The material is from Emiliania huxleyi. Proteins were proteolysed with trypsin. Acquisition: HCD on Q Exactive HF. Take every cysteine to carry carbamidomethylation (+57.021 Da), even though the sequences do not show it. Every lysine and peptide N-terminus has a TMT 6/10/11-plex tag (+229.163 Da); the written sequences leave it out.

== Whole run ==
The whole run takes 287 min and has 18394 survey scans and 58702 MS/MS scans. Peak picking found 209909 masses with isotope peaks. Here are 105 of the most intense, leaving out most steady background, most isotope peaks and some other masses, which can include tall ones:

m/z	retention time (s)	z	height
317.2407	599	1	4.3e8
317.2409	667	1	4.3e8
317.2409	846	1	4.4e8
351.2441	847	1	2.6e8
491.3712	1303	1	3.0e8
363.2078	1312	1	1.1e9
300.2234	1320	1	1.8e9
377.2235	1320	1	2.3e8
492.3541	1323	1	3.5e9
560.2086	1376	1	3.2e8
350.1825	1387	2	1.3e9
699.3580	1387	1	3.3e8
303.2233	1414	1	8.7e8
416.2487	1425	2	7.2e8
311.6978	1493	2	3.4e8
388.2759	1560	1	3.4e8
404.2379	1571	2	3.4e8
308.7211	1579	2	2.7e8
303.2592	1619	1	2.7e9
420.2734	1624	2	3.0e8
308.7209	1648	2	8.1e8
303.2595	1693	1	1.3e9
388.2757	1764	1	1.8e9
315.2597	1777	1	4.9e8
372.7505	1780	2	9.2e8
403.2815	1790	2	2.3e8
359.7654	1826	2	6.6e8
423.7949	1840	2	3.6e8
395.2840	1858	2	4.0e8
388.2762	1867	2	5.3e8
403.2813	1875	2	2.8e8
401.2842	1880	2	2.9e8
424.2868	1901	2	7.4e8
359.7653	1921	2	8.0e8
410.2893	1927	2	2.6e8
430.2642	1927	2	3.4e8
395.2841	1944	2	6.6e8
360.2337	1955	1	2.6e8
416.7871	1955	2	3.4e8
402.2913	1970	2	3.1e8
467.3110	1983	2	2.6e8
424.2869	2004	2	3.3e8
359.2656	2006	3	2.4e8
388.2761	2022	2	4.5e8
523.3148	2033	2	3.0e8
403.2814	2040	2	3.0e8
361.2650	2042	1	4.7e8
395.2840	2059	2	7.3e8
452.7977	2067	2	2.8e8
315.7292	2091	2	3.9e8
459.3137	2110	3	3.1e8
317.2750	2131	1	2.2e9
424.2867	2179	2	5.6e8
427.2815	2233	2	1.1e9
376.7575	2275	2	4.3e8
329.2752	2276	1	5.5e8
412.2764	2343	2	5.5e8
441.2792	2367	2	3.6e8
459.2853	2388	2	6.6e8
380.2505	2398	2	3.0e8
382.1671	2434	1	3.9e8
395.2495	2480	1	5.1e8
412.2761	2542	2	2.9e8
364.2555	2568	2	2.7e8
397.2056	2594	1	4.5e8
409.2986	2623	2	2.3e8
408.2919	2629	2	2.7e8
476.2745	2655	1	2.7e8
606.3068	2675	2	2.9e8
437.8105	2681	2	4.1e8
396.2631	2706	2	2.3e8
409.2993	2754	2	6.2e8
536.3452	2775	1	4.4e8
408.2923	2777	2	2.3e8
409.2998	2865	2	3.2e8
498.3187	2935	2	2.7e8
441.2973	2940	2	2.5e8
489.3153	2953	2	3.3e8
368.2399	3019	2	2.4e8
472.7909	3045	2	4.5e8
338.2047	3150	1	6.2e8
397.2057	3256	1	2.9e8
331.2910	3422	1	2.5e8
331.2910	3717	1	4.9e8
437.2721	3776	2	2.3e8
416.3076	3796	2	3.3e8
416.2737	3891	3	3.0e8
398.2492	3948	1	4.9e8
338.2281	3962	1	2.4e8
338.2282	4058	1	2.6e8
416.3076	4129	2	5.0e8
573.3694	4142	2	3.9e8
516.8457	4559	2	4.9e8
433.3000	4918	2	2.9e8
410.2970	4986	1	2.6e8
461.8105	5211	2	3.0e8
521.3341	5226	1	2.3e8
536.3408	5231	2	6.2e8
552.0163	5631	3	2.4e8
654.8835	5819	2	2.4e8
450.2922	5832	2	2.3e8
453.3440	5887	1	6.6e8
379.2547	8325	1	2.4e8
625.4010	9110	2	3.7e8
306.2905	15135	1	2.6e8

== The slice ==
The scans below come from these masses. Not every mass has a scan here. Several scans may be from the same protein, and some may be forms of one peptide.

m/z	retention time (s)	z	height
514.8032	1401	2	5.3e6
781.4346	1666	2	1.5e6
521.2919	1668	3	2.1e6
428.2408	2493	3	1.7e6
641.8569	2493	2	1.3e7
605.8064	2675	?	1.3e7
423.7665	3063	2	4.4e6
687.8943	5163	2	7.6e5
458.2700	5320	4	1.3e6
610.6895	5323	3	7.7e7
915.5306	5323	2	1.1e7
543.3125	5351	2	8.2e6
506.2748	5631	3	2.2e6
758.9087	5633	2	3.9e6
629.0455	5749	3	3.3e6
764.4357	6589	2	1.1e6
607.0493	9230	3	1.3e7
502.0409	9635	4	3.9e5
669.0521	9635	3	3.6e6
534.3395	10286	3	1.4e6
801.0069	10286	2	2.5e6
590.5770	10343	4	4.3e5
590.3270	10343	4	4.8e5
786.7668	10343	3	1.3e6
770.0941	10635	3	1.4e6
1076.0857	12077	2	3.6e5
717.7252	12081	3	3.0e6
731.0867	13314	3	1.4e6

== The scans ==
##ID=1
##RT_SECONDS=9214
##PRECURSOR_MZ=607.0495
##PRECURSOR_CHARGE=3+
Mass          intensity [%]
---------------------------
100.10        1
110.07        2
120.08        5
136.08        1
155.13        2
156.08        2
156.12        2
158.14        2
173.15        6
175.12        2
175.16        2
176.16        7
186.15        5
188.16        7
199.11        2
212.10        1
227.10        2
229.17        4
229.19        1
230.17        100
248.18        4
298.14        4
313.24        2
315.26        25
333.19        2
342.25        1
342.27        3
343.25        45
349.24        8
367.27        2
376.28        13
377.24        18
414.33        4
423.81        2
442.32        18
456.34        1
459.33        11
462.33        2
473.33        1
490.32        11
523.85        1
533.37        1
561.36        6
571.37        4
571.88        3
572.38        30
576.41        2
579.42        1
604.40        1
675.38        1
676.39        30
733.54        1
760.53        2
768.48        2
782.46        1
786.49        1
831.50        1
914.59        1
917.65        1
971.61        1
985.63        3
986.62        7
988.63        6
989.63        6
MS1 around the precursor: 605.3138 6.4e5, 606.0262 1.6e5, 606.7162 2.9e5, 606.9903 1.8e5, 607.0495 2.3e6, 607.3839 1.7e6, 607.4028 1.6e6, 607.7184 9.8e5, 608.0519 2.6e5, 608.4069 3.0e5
Peak assignments: {"376.28": "y_1", "733.54": "y_2", "367.27": "y_2²⁺", "423.81": "y_3²⁺", "917.65": "y_4", "459.33": "y_4²⁺", "523.85": "y_5²⁺", "572.38": "y_6²⁺", "377.24": "b_1", "490.32": "b_2", "561.36": "b_3", "676.39": "b_4", "349.24": "a_1", "462.33": "a_2", "533.37": "a_3", "298.14": "internal PEA", "768.48": "internal PEALK", "120.08": "Imm-F", "230.17": "tag ion"}
Best match: FLADPEALKK
Chance of being right: 99%
Source protein: Phosphoglycerate mutase (EMIHUDRAFT_456563, R1EV79)

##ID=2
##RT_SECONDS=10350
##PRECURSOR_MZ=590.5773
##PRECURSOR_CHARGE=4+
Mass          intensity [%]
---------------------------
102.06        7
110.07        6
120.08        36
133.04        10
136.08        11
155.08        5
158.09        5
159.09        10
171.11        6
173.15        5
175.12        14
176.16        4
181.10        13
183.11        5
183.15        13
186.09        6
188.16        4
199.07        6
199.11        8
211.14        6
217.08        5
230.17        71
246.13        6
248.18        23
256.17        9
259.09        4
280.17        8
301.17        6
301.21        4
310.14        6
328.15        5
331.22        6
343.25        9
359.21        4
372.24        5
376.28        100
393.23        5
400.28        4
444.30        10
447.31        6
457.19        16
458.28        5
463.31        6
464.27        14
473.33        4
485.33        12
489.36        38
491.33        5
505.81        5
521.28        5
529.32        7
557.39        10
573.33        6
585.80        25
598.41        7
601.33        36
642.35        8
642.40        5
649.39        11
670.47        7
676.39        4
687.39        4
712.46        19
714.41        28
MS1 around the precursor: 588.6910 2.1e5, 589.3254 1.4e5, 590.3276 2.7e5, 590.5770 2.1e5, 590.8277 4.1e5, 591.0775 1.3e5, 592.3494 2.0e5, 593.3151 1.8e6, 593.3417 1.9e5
Peak assignments: {"376.28": "y_1", "489.36": "y_2", "649.39": "y_3", "393.23": "b_1", "464.27": "b_2", "601.33": "b_3", "301.17": "b_3²⁺", "714.41": "b_4", "521.28": "b_7²⁺", "585.80": "b_8²⁺", "642.35": "b_9²⁺", "573.33": "a_3", "310.14": "internal PTE-H2O", "328.15": "internal PTE", "457.19": "internal PTEE", "102.06": "Imm-E", "110.07": "Imm-H", "133.04": "Imm-C(cam)", "136.08": "Imm-Y", "230.17": "tag ion"}
Best match: YAHIPTEEIPLSECLK isolated at M+1
Chance of being right: 99%
Source protein: Phosphoglycerate mutase (EMIHUDRAFT_456563, R1EV79)

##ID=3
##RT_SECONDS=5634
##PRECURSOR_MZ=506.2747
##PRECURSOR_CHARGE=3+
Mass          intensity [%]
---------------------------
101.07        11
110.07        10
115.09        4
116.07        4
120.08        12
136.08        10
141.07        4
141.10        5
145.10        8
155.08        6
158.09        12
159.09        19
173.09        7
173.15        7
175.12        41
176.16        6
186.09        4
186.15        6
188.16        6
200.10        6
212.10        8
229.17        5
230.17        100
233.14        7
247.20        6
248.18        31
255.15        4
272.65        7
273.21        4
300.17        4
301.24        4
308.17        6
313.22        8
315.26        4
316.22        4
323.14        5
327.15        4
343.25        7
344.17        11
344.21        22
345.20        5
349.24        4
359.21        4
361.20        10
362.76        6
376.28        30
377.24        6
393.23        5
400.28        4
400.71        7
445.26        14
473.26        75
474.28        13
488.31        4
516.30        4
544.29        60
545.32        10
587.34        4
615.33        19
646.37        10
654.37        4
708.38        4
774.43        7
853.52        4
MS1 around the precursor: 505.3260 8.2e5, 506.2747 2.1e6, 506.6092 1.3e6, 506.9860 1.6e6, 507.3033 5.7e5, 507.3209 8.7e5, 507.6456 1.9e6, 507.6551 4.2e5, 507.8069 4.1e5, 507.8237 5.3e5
Peak assignments: {"175.12": "y_1", "361.20": "y_2", "474.28": "y_3", "545.32": "y_4", "646.37": "y_5", "774.43": "y_7", "344.21": "b_1", "473.26": "b_2", "544.29": "b_3", "615.33": "b_4", "158.09": "y_1-NH3", "344.17": "y_2-NH3", "316.22": "a_1", "445.26": "a_2", "516.30": "a_3", "587.34": "a_4", "145.10": "internal AT-CO", "155.08": "internal AT-H2O", "173.09": "internal AT", "186.09": "internal QG", "200.10": "internal AQ", "300.17": "internal LW", "101.07": "Imm-Q", "159.09": "Imm-W", "230.17": "tag ion"}
Best match: NEAAQGATALWR
Chance of being right: 99%
Source protein: Phosphoglycerate mutase (EMIHUDRAFT_456563, R1EV79)

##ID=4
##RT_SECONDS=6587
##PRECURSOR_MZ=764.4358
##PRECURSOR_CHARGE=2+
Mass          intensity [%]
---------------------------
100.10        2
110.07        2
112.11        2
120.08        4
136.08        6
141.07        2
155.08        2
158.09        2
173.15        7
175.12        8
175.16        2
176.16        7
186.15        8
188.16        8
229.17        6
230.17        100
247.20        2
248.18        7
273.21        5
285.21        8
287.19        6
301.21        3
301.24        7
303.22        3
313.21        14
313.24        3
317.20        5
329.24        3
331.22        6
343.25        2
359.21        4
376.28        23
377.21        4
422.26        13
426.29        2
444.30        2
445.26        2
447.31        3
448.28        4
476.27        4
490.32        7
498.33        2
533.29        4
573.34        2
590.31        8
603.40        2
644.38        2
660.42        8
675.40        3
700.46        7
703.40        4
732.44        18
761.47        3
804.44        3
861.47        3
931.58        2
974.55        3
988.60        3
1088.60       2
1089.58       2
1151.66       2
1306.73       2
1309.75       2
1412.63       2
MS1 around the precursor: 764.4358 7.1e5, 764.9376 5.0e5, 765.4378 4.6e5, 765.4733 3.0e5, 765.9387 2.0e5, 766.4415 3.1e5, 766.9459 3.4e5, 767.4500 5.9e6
Peak assignments: {"376.28": "y_1", "490.32": "y_2", "603.40": "y_3", "660.42": "y_4", "761.47": "y_5", "931.58": "y_7", "988.60": "y_8", "1151.66": "y_9", "377.21": "b_1", "476.27": "b_2-CH4SO", "533.29": "b_3-CH4SO", "590.31": "b_4-CH4SO", "703.40": "b_5-CH4SO", "804.44": "b_6-CH4SO", "861.47": "b_7-CH4SO", "974.55": "b_8-CH4SO", "1088.60": "b_9-CH4SO", "732.44": "p-CH4SO²⁺", "136.08": "Imm-Y", "230.17": "tag ion"}
Best match: M(+15.99)YGGLTGLNK
Chance of being right: 99%
Source protein: Phosphoglycerate mutase (EMIHUDRAFT_456563, R1EV79)

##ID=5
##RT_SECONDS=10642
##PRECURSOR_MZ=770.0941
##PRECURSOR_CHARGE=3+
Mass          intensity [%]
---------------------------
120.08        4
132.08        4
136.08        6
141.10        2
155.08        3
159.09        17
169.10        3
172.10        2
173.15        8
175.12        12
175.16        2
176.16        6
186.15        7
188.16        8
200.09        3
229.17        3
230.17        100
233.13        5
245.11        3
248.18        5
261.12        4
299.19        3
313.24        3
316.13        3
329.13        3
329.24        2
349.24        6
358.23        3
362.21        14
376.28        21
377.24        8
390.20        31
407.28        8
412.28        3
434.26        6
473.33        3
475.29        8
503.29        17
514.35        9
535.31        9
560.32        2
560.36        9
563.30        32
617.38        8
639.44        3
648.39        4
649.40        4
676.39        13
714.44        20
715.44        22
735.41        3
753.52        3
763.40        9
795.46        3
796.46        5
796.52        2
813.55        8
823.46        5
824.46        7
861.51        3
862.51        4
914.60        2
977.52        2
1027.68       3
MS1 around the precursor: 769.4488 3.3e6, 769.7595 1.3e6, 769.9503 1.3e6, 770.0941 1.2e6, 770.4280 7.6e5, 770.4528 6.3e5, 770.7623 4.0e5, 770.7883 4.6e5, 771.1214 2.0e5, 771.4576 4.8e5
Peak assignments: {"175.12": "y_1", "813.55": "y_5", "407.28": "y_5²⁺", "914.60": "y_6", "1027.68": "y_7", "514.35": "y_7²⁺", "390.20": "b_1", "503.29": "b_2", "763.40": "b_4", "796.52": "y_5-NH3", "362.21": "a_1", "475.29": "a_2", "735.41": "a_4", "639.44": "internal PALK", "136.08": "Imm-Y", "159.09": "Imm-W", "230.17": "tag ion"}
Best match: CLPYWESDITPALKR isolated at M+1
Chance of being right: 99%
Source protein: Phosphoglycerate mutase (EMIHUDRAFT_456563, R1EV79)

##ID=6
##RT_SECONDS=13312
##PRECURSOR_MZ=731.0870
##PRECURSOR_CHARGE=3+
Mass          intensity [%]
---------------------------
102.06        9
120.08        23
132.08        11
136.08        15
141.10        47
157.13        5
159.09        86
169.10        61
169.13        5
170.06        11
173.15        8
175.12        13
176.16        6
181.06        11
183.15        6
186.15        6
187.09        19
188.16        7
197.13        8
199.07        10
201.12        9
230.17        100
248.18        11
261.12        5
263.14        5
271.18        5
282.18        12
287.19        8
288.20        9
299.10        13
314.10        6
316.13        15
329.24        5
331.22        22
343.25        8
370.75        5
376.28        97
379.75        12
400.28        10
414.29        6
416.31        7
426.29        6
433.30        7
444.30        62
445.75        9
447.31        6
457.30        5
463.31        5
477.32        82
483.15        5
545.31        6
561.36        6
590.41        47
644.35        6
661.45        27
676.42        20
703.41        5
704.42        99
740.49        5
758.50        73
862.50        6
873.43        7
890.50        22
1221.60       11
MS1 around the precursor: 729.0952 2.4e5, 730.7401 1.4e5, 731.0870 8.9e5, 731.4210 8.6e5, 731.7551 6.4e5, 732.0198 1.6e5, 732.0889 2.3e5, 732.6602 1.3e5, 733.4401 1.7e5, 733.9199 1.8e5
Peak assignments: {"376.28": "y_1", "477.32": "y_2", "590.41": "y_3", "661.45": "y_4", "758.50": "y_5", "379.75": "y_5²⁺", "331.22": "b_1", "444.30": "b_2", "704.42": "b_4", "890.50": "b_5", "1221.60": "b_8", "287.19": "y_3-NH3²⁺", "740.49": "y_5-H2O", "370.75": "y_5-H2O²⁺", "426.29": "b_2-H2O", "416.31": "a_2", "676.42": "a_4", "862.50": "a_5", "141.10": "internal PA-CO", "169.10": "internal PA", "169.13": "internal VP-CO", "197.13": "internal VP", "261.12": "internal PY", "282.18": "internal PAL", "316.13": "internal WE", "102.06": "Imm-E", "136.08": "Imm-Y", "159.09": "Imm-W", "230.17": "tag ion"}
Best match: TLPYWESDIVPALTK
Chance of being right: 99%
Source protein: a variant or close relative of Phosphoglycerate mutase (EMIHUDRAFT_456563, R1EV79)

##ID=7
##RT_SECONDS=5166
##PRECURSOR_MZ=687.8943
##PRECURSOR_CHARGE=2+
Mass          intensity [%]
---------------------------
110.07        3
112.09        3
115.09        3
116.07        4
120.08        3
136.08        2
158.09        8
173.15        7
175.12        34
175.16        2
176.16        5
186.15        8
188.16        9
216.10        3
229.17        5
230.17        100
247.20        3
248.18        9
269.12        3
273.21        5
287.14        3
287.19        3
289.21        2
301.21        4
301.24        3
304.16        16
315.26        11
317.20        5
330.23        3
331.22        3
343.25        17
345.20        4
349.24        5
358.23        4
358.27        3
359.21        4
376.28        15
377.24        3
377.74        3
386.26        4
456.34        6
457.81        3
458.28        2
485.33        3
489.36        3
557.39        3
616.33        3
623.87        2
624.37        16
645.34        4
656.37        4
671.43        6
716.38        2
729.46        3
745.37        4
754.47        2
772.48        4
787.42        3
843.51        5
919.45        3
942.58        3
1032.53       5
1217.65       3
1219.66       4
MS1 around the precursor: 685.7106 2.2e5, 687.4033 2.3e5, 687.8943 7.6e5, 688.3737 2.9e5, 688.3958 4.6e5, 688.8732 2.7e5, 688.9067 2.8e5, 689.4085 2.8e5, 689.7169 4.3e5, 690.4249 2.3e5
Peak assignments: {"175.12": "y_1", "304.16": "y_2", "919.45": "y_8", "1032.53": "y_9", "343.25": "b_1", "456.34": "b_2", "557.39": "b_3", "671.43": "b_4", "772.48": "b_5", "843.51": "b_6", "942.58": "b_7", "158.09": "y_1-NH3", "287.14": "y_2-NH3", "754.47": "b_5-H2O", "315.26": "a_1", "112.09": "Imm-R-NH3", "230.17": "tag ion"}
Best match: LLTNTAVEER
Chance of being right: 99%
Source protein: chorismate mutase (CMPDT, R1DRS1)

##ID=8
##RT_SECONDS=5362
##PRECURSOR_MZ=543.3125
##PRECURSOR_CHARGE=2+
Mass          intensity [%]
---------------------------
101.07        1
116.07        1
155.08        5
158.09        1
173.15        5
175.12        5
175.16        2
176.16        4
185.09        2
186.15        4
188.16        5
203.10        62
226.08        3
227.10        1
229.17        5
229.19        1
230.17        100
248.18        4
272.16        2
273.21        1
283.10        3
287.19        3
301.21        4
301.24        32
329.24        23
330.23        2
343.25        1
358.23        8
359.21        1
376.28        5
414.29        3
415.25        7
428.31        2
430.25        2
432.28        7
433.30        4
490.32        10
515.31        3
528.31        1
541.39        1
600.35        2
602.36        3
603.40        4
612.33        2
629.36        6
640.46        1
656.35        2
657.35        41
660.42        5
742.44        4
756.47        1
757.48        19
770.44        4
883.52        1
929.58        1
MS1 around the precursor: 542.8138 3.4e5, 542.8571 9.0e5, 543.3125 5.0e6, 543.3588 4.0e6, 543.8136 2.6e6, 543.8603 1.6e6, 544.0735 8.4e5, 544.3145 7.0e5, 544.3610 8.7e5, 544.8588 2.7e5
Peak assignments: {"203.10": "y_2", "287.19": "b_1", "358.23": "b_2", "415.25": "b_3", "657.35": "b_5", "770.44": "b_6", "883.52": "b_7", "185.09": "y_2-H2O", "330.23": "a_2", "629.36": "a_5", "742.44": "a_6", "101.07": "Imm-Q", "230.17": "tag ion"}
Best match: GAGQNIIPS
Chance of being right: 98%
Source protein: Glyceraldehyde 3-phosphate dehydrogenase (EMIHUDRAFT_44530, R1BQY3)

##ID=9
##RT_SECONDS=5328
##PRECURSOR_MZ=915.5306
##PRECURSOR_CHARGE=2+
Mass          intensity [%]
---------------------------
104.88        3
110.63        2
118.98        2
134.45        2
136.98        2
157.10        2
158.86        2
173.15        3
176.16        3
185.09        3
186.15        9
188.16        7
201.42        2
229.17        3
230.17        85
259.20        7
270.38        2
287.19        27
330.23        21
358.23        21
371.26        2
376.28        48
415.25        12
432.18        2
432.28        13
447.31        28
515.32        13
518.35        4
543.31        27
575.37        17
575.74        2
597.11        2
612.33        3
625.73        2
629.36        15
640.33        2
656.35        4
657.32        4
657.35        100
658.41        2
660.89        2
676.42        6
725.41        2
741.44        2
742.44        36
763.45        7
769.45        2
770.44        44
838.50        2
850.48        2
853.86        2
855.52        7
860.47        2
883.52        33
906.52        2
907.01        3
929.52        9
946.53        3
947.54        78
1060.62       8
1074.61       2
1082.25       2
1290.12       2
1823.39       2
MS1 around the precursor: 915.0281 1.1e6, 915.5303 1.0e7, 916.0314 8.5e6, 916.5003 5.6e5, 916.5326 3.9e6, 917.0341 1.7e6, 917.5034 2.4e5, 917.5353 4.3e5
Compared with scan 8, the neutral mass is about 744.44 Da heavier. Recurring here: that scan's b_1, b_2, b_3, b_5, b_6 and b_7. Shifted by that mass: scan 8's y_2 to 947.54 (y_8 here).
Peak assignments: {"376.28": "y_1", "447.31": "y_2", "518.35": "y_3", "575.37": "y_4", "676.42": "y_5", "763.45": "y_6", "850.48": "y_7", "947.54": "y_8", "1060.62": "y_9", "287.19": "b_1", "358.23": "b_2", "415.25": "b_3", "543.31": "b_4", "657.35": "b_5", "770.44": "b_6", "883.52": "b_7", "658.41": "y_5-H2O", "929.52": "y_8-H2O", "640.33": "b_5-NH3", "259.20": "a_1", "330.23": "a_2", "515.32": "a_4", "629.36": "a_5", "742.44": "a_6", "855.52": "a_7", "906.52": "p-H2O²⁺", "907.01": "p-NH3²⁺", "157.10": "internal PS-CO", "185.09": "internal PS", "230.17": "tag ion"}
Best match: GAGQNIIPSSTGAAK
Chance of being right: 99%
Source protein: Glyceraldehyde 3-phosphate dehydrogenase (EMIHUDRAFT_44530, R1BQY3)

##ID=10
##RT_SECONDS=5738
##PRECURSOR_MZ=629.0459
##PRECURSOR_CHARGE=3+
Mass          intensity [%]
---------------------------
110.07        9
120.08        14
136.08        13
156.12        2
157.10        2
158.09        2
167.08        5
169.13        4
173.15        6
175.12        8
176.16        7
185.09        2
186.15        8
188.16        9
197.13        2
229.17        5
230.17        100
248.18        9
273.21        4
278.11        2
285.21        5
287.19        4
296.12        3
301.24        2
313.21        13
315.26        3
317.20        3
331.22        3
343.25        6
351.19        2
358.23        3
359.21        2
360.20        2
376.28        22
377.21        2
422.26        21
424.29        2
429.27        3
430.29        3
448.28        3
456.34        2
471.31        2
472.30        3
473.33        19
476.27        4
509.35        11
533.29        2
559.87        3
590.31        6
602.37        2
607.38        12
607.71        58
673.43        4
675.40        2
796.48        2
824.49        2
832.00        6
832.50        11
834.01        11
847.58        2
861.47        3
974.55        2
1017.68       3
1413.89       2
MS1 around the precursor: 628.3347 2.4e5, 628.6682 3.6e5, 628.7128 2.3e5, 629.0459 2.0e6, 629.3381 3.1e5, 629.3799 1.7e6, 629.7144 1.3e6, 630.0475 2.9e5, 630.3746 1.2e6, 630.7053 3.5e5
Against scan 4, the neutral mass is about 357.26 Da heavier. Shared peaks include that scan's b_1 and y_1. Shifted by that mass: that scan's y_2 to 847.58 (y_3 here), y_4 to 1017.68 (y_5 here).
Peak assignments: {"376.28": "y_1", "847.58": "y_3", "424.29": "y_3²⁺", "1017.68": "y_5", "509.35": "y_5²⁺", "559.87": "y_6²⁺", "673.43": "y_9²⁺", "377.21": "b_1", "476.27": "b_2-CH4SO", "533.29": "b_3-CH4SO", "590.31": "b_4-CH4SO", "861.47": "b_7-CH4SO", "974.55": "b_8-CH4SO", "607.71": "p-CH4SO³⁺", "136.08": "Imm-Y", "230.17": "tag ion"}
Best match: M(+15.99)YGGLTGLNKK
Chance of being right: 90%
Source protein: Phosphoglycerate mutase (EMIHUDRAFT_456563, R1EV79)

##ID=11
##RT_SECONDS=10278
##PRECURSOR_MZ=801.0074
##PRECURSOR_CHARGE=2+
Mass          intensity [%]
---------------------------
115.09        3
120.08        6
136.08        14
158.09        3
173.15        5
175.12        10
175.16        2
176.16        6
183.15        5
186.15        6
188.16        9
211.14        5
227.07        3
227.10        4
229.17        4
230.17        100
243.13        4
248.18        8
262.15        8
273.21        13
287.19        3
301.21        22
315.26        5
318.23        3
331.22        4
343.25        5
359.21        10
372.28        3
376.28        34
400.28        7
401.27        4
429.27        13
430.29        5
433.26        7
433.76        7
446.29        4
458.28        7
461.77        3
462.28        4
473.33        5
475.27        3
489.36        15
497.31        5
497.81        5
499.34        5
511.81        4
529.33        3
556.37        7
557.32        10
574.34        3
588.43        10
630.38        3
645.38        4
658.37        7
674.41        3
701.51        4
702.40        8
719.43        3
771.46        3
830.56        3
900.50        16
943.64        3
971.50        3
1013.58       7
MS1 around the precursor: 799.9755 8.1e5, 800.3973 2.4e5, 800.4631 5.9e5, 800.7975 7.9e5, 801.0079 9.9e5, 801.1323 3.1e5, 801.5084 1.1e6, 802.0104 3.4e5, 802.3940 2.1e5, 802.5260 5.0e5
Peak assignments: {"376.28": "y_1", "489.36": "y_2", "588.43": "y_3", "701.51": "y_4", "830.56": "y_5", "943.64": "y_6", "301.21": "b_1", "429.27": "b_2", "557.32": "b_3", "658.37": "b_4", "771.46": "b_5", "900.50": "b_6", "1013.58": "b_7", "273.21": "a_1", "401.27": "a_2", "529.33": "a_3", "630.38": "a_4", "230.17": "tag ion"}
Best match: AQQTLEIVLK
Chance of being right: 99%
Source protein: Phosphoglycerate mutase (EMIHUDRAFT_456563, R1EV79)

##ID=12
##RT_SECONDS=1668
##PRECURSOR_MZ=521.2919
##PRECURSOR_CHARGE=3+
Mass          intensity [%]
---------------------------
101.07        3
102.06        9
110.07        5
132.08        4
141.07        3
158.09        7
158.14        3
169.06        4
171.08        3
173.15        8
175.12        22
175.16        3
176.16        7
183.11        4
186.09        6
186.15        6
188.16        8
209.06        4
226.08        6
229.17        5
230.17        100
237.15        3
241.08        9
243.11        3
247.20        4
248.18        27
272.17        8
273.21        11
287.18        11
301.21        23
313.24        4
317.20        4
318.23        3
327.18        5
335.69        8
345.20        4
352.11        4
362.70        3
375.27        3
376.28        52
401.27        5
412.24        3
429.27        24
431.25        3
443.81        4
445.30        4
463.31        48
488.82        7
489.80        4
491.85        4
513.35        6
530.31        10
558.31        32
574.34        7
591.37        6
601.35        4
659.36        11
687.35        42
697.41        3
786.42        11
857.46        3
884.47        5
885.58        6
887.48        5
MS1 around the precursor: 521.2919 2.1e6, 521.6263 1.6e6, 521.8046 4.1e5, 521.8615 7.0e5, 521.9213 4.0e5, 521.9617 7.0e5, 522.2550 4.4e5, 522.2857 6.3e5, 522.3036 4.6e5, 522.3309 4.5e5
Peak assignments: {"376.28": "y_1", "463.31": "y_2", "591.37": "y_3", "301.21": "b_1", "429.27": "b_2", "558.31": "b_3", "687.35": "b_4", "786.42": "b_5", "857.46": "b_6", "445.30": "y_2-H2O", "574.34": "y_3-NH3", "287.18": "y_3-H2O²⁺", "412.24": "b_2-NH3", "273.21": "a_1", "401.27": "a_2", "530.31": "a_3", "659.36": "a_4", "158.09": "internal AN-CO", "186.09": "internal AN", "243.11": "internal NQ", "101.07": "Imm-Q", "102.06": "Imm-E", "230.17": "tag ion"}
Best match: AQEEVANQSK
Chance of being right: 99%
Source protein: Phosphoglycerate mutase (EMIHUDRAFT_456563, R1EV79)

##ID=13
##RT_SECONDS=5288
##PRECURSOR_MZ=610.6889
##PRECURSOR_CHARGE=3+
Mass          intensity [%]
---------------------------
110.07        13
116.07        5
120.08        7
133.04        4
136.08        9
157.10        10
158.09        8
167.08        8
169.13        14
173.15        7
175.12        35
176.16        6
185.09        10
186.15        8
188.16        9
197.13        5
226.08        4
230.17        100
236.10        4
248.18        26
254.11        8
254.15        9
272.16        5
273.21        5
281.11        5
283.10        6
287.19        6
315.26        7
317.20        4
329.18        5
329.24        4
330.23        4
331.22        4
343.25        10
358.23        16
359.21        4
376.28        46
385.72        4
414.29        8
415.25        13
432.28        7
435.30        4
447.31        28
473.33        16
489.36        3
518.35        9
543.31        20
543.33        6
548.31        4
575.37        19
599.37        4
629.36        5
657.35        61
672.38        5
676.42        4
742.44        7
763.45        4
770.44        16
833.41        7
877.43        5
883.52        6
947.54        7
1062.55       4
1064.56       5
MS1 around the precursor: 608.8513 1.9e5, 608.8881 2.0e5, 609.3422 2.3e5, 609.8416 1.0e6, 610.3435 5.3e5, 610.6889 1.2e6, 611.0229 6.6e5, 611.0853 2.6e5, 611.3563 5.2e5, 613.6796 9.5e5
The same neutral mass as scan 9, in a different charge state. The peaks in common include that scan's b_7, y_1, y_2, y_3, y_4, y_5, y_6 and y_8.
Peak assignments: {"376.28": "y_1", "447.31": "y_2", "518.35": "y_3", "575.37": "y_4", "676.42": "y_5", "763.45": "y_6", "947.54": "y_8", "287.19": "b_1", "358.23": "b_2", "415.25": "b_3", "543.31": "b_4", "657.35": "b_5", "770.44": "b_6", "883.52": "b_7", "330.23": "a_2", "629.36": "a_5", "742.44": "a_6", "230.17": "tag ion"}
Best match: GAGQNIIPSSTGAAK
Chance of being right: 99%
Source protein: Glyceraldehyde 3-phosphate dehydrogenase (EMIHUDRAFT_44530, R1BQY3)

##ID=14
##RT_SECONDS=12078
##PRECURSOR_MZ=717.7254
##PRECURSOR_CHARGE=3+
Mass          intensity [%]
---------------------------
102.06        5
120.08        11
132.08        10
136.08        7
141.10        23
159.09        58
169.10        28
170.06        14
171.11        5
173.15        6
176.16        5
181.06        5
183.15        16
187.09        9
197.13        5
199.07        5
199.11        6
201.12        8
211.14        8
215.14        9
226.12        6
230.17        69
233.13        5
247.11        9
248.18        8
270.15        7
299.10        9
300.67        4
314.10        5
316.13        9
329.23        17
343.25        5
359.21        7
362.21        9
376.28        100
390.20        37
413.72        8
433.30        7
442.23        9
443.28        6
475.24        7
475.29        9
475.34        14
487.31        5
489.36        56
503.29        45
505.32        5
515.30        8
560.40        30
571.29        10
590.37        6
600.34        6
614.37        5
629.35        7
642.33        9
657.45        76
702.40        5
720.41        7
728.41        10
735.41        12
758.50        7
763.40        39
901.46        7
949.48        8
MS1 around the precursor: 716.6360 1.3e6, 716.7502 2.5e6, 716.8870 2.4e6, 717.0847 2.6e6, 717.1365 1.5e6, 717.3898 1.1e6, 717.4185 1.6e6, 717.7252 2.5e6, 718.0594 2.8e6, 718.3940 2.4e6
Peak assignments: {"376.28": "y_1", "489.36": "y_2", "560.40": "y_3", "657.45": "y_4", "329.23": "y_4²⁺", "758.50": "y_5", "390.20": "b_1", "503.29": "b_2", "600.34": "b_3", "763.40": "b_4", "949.48": "b_5", "362.21": "a_1", "475.29": "a_2", "735.41": "a_4", "141.10": "internal PA-CO", "169.10": "internal PA", "171.11": "internal TP-CO", "183.15": "internal LP-CO", "197.13": "internal IT-H2O", "199.11": "internal TP", "211.14": "internal LP", "215.14": "internal IT", "270.15": "internal TPA", "316.13": "internal WE", "102.06": "Imm-E", "136.08": "Imm-Y", "159.09": "Imm-W", "230.17": "tag ion"}
Best match: CLPYWESDITPALK
Chance of being right: 99%
Source protein: Phosphoglycerate mutase (EMIHUDRAFT_456563, R1EV79)

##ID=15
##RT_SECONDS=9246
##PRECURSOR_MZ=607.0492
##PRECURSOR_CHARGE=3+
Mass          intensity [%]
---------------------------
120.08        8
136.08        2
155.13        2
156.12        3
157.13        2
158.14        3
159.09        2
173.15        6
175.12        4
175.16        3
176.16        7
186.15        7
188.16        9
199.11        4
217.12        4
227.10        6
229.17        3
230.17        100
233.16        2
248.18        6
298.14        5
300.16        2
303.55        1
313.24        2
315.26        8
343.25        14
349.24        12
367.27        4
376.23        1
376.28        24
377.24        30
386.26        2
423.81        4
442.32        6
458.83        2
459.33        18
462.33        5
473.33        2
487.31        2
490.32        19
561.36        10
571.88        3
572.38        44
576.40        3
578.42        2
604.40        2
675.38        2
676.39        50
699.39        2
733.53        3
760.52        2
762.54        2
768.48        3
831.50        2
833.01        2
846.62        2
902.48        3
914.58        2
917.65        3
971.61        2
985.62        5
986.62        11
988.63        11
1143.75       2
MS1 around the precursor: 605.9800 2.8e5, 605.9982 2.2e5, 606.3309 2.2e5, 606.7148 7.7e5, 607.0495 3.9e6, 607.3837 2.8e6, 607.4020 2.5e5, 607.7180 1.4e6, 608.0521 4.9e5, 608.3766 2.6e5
Same precursor as scan 1. The peaks in common include that scan's b_4, y_1, y_2, y_2²⁺, y_3²⁺, y_4, y_4²⁺ and y_6²⁺.
Peak assignments: {"376.28": "y_1", "733.53": "y_2", "367.27": "y_2²⁺", "846.62": "y_3", "423.81": "y_3²⁺", "917.65": "y_4", "459.33": "y_4²⁺", "1143.75": "y_6", "572.38": "y_6²⁺", "377.24": "b_1", "490.32": "b_2", "561.36": "b_3", "676.39": "b_4", "902.48": "b_6", "349.24": "a_1", "462.33": "a_2", "199.11": "internal PE-CO", "227.10": "internal PE", "298.14": "internal PEA", "300.16": "internal LAD", "768.48": "internal PEALK", "120.08": "Imm-F", "230.17": "tag ion"}
Best match: FLADPEALKK
Chance of being right: 99%
Source protein: Phosphoglycerate mutase (EMIHUDRAFT_456563, R1EV79)

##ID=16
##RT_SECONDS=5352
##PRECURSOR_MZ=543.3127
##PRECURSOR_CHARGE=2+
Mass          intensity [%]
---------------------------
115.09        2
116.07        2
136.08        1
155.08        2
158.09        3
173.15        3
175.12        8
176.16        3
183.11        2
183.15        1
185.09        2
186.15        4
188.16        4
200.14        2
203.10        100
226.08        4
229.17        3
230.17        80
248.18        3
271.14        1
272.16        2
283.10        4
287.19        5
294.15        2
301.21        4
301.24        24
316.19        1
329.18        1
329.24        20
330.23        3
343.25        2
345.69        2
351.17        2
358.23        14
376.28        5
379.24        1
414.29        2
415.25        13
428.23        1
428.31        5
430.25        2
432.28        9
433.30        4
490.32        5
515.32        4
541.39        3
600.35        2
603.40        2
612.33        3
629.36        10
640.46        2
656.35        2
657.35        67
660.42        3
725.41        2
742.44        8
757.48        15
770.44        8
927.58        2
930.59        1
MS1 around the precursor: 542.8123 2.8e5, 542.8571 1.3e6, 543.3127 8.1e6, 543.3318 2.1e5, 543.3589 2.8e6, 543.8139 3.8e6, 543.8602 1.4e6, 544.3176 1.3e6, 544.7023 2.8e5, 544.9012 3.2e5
Same precursor as scan 8 and at about the same time. Shared peaks include scan 8's b_1, b_2, b_3, b_5, b_6 and y_2.
Peak assignments: {"203.10": "y_2", "316.19": "y_3", "287.19": "b_1", "358.23": "b_2", "415.25": "b_3", "657.35": "b_5", "770.44": "b_6", "185.09": "y_2-H2O", "330.23": "a_2", "629.36": "a_5", "742.44": "a_6", "230.17": "tag ion"}
Best match: GAGQNIIPS
Chance of being right: 98%
Source protein: Glyceraldehyde 3-phosphate dehydrogenase (EMIHUDRAFT_44530, R1BQY3)

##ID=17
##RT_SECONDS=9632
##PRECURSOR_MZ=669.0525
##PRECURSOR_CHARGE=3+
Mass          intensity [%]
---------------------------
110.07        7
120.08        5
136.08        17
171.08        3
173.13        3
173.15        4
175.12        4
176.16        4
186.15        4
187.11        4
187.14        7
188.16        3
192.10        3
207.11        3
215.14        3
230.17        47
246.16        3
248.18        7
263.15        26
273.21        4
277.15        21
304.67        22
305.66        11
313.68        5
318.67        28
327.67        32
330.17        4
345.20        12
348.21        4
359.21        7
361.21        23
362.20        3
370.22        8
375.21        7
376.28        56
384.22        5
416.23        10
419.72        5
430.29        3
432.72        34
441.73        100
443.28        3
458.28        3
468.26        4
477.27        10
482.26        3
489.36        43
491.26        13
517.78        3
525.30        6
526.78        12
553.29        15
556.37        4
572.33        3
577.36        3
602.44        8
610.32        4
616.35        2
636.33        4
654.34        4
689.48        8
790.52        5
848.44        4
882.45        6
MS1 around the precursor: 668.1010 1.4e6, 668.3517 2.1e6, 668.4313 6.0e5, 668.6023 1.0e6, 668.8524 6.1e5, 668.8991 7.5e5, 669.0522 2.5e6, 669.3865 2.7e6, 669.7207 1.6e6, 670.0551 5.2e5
Peak assignments: {"376.28": "y_1", "489.36": "y_2", "602.44": "y_3", "689.48": "y_4", "790.52": "y_5", "359.21": "b_1", "416.23": "b_2", "553.29": "b_3", "277.15": "b_3²⁺", "654.34": "b_4", "327.67": "b_4²⁺", "384.22": "b_5²⁺", "882.45": "b_6", "441.73": "b_6²⁺", "491.26": "b_7²⁺", "526.78": "b_8²⁺", "636.33": "b_4-H2O", "318.67": "b_4-H2O²⁺", "375.21": "b_5-H2O²⁺", "432.72": "b_6-H2O²⁺", "482.26": "b_7-H2O²⁺", "517.78": "b_8-H2O²⁺", "525.30": "a_3", "187.14": "internal TI-CO", "215.14": "internal TI", "330.17": "internal TID", "110.07": "Imm-H", "136.08": "Imm-Y", "230.17": "tag ion"}
Best match: EGHTIDVAYTSLLK
Chance of being right: 99%
Source protein: Phosphoglycerate mutase (EMIHUDRAFT_456563, R1EV79)

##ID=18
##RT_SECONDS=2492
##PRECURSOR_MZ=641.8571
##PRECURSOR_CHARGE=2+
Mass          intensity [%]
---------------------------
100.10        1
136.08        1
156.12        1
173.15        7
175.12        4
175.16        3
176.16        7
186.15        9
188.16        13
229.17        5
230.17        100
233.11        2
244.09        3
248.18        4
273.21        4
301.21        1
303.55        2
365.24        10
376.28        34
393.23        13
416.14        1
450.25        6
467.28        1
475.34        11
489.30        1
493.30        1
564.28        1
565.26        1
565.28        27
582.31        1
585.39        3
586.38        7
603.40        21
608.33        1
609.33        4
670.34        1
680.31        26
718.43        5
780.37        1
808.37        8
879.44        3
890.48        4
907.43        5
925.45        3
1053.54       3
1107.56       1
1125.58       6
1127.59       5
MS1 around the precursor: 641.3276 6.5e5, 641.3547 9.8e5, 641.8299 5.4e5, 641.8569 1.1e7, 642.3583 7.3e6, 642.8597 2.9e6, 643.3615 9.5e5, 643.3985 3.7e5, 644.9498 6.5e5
Peak assignments: {"376.28": "y_1", "475.34": "y_2", "603.40": "y_3", "718.43": "y_4", "890.48": "y_6", "393.23": "b_1", "450.25": "b_2", "565.28": "b_3", "680.31": "b_4", "808.37": "b_5", "907.43": "b_6", "585.39": "y_3-H2O", "586.38": "y_3-NH3", "365.24": "a_1", "780.37": "a_5", "879.44": "a_6", "244.09": "internal DQ", "416.14": "internal GDDQ", "136.08": "Imm-Y", "230.17": "tag ion"}
Best match: YGDDQVK
Chance of being right: 99%
Source protein: Phosphoglycerate mutase (EMIHUDRAFT_456563, R1EV79)

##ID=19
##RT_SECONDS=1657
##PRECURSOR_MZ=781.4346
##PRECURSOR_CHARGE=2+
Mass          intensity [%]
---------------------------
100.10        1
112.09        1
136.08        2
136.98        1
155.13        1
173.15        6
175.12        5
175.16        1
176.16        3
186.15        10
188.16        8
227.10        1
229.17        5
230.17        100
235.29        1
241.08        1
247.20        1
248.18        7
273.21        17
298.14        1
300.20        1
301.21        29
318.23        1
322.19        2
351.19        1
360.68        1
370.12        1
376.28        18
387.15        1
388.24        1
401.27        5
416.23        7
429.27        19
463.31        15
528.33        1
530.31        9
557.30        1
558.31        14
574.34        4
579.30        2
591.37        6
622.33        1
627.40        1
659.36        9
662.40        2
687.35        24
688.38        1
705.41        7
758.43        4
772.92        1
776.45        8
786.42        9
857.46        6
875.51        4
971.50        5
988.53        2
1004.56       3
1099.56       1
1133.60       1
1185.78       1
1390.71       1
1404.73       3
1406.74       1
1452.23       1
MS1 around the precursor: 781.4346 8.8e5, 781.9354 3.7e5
The same neutral mass as scan 12, in a different charge state and at about the same time. The peaks in common include scan 12's b_2, b_3, b_4, b_5, b_6, y_1, y_2 and y_3.
Peak assignments: {"376.28": "y_1", "463.31": "y_2", "591.37": "y_3", "705.41": "y_4", "776.45": "y_5", "875.51": "y_6", "1004.56": "y_7", "1133.60": "y_8", "301.21": "b_1", "429.27": "b_2", "558.31": "b_3", "687.35": "b_4", "786.42": "b_5", "857.46": "b_6", "971.50": "b_7", "1099.56": "b_8", "574.34": "y_3-NH3", "688.38": "y_4-NH3", "622.33": "y_9-H2O²⁺", "273.21": "a_1", "401.27": "a_2", "530.31": "a_3", "659.36": "a_4", "758.43": "a_5", "772.92": "p-NH3²⁺", "387.15": "internal QEE", "230.17": "tag ion"}
Best match: AQEEVANQSK
Chance of being right: 99%
Source protein: Phosphoglycerate mutase (EMIHUDRAFT_456563, R1EV79)

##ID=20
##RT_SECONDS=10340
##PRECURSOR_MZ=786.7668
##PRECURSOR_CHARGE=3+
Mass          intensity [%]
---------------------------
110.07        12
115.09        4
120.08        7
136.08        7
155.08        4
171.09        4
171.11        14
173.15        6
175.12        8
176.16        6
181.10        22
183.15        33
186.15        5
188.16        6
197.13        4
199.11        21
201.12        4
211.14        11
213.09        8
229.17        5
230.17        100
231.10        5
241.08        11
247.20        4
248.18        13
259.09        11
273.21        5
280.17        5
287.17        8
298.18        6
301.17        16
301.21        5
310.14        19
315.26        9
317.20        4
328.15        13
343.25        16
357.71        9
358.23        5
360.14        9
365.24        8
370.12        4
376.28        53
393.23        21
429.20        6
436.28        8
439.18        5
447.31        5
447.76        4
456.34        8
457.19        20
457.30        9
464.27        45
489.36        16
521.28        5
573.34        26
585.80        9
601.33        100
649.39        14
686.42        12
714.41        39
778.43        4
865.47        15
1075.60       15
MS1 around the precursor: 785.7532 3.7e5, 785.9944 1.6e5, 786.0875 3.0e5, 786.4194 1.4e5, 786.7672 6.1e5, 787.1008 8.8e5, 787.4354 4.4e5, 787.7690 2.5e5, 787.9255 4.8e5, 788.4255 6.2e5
Peak assignments: {"376.28": "y_1", "489.36": "y_2", "649.39": "y_3", "778.43": "y_4", "865.47": "y_5", "1075.60": "y_7", "393.23": "b_1", "464.27": "b_2", "601.33": "b_3", "301.17": "b_3²⁺", "714.41": "b_4", "357.71": "b_4²⁺", "521.28": "b_7²⁺", "585.80": "b_8²⁺", "447.76": "b_6-H2O²⁺", "365.24": "a_1", "436.28": "a_2", "573.34": "a_3", "686.42": "a_4", "171.11": "internal PT-CO", "181.10": "internal PT-H2O", "183.15": "internal IP-CO", "199.11": "internal PT", "201.12": "internal LS", "211.14": "internal IP", "213.09": "internal TE-H2O", "231.10": "internal TE", "241.08": "internal EE-H2O", "259.09": "internal EE", "280.17": "internal PLS-H2O", "298.18": "internal PLS", "310.14": "internal PTE-H2O", "328.15": "internal PTE", "360.14": "internal TEE", "457.19": "internal PTEE", "110.07": "Imm-H", "136.08": "Imm-Y", "230.17": "tag ion"}
Best match: YAHIPTEEIPLSECLK
Chance of being right: 99%
Source protein: Phosphoglycerate mutase (EMIHUDRAFT_456563, R1EV79)

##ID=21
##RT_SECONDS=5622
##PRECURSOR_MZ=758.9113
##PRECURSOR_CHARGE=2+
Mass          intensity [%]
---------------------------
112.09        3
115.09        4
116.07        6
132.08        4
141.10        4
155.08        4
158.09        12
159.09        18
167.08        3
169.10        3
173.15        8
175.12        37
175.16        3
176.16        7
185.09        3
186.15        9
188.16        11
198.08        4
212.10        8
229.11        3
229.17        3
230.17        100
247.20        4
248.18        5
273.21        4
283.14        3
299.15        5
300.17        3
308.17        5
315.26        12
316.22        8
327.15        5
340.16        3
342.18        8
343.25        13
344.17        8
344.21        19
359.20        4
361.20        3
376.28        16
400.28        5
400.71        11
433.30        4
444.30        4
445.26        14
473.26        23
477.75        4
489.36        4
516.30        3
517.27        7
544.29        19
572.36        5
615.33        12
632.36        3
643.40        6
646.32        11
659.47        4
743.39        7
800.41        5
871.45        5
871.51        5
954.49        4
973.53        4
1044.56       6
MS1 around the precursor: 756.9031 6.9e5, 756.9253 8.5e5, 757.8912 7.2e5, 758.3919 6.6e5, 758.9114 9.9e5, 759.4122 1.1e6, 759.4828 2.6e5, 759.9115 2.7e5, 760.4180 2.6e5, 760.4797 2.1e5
Same neutral mass as scan 3, at another charge and at about the same time. Recurring here: scan 3's b_1, b_2, b_3, b_4, y_1 and y_2.
Peak assignments: {"175.12": "y_1", "361.20": "y_2", "359.20": "y_6²⁺", "973.53": "y_9", "1044.56": "y_10", "344.21": "b_1", "473.26": "b_2", "544.29": "b_3", "615.33": "b_4", "743.39": "b_5", "800.41": "b_6", "871.45": "b_7", "158.09": "y_1-NH3", "344.17": "y_2-NH3", "954.49": "b_8-H2O", "316.22": "a_1", "445.26": "a_2", "516.30": "a_3", "112.09": "Imm-R-NH3", "159.09": "Imm-W", "230.17": "tag ion"}
Best match: NEAAQGATALWR
Chance of being right: 99%
Source protein: Phosphoglycerate mutase (EMIHUDRAFT_456563, R1EV79)

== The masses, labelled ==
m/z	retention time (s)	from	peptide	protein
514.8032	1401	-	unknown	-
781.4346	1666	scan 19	AQEEVANQSK	Phosphoglycerate mutase (R1EV79)
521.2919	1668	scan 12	AQEEVANQSK	Phosphoglycerate mutase (R1EV79)
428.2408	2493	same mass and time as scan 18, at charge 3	YGDDQVK	Phosphoglycerate mutase (R1EV79)
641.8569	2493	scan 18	YGDDQVK	Phosphoglycerate mutase (R1EV79)
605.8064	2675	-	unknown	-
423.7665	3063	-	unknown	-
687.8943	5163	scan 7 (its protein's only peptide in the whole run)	LLTNTAVEER	CMPDT (rests on one peptide)
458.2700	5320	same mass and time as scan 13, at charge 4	GAGQNIIPSSTGAAK	Glyceraldehyde 3-phosphate dehydrogenase (R1BQY3)
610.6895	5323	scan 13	GAGQNIIPSSTGAAK	Glyceraldehyde 3-phosphate dehydrogenase (R1BQY3)
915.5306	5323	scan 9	GAGQNIIPSSTGAAK	Glyceraldehyde 3-phosphate dehydrogenase (R1BQY3)
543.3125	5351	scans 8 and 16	GAGQNIIPS	Glyceraldehyde 3-phosphate dehydrogenase (R1BQY3)
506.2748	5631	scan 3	NEAAQGATALWR	Phosphoglycerate mutase (R1EV79)
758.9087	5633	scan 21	NEAAQGATALWR	Phosphoglycerate mutase (R1EV79)
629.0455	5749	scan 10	M(+15.99)YGGLTGLNKK	Phosphoglycerate mutase (R1EV79)
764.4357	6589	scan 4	M(+15.99)YGGLTGLNK	Phosphoglycerate mutase (R1EV79)
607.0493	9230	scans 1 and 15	FLADPEALKK	Phosphoglycerate mutase (R1EV79)
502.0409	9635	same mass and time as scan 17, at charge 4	EGHTIDVAYTSLLK	Phosphoglycerate mutase (R1EV79)
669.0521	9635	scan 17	EGHTIDVAYTSLLK	Phosphoglycerate mutase (R1EV79)
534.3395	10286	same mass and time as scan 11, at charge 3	AQQTLEIVLK	Phosphoglycerate mutase (R1EV79)
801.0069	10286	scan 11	AQQTLEIVLK	Phosphoglycerate mutase (R1EV79)
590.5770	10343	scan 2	YAHIPTEEIPLSECLK isolated at M+1	Phosphoglycerate mutase (R1EV79)
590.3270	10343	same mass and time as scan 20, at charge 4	YAHIPTEEIPLSECLK	Phosphoglycerate mutase (R1EV79)
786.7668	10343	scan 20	YAHIPTEEIPLSECLK	Phosphoglycerate mutase (R1EV79)
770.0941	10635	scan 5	CLPYWESDITPALKR isolated at M+1	Phosphoglycerate mutase (R1EV79)
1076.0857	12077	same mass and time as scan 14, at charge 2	CLPYWESDITPALK	Phosphoglycerate mutase (R1EV79)
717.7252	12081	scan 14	CLPYWESDITPALK	Phosphoglycerate mutase (R1EV79)
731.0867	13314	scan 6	TLPYWESDIVPALTK	a variant or close relative of Phosphoglycerate mutase (R1EV79)

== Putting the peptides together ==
- Scans 1, 2, 3, 4, 5, 6, 10, 11, 12, 14, 15, 17, 18, 19, 20 and 21: 12 peptides of Phosphoglycerate mutase (EMIHUDRAFT_456563, R1EV79) or of its close relatives.
- Scans 8, 9, 13 and 16: 2 peptides of Glyceraldehyde 3-phosphate dehydrogenase (EMIHUDRAFT_44530, R1BQY3). These scans cover residues 124-138 of its 168 residues.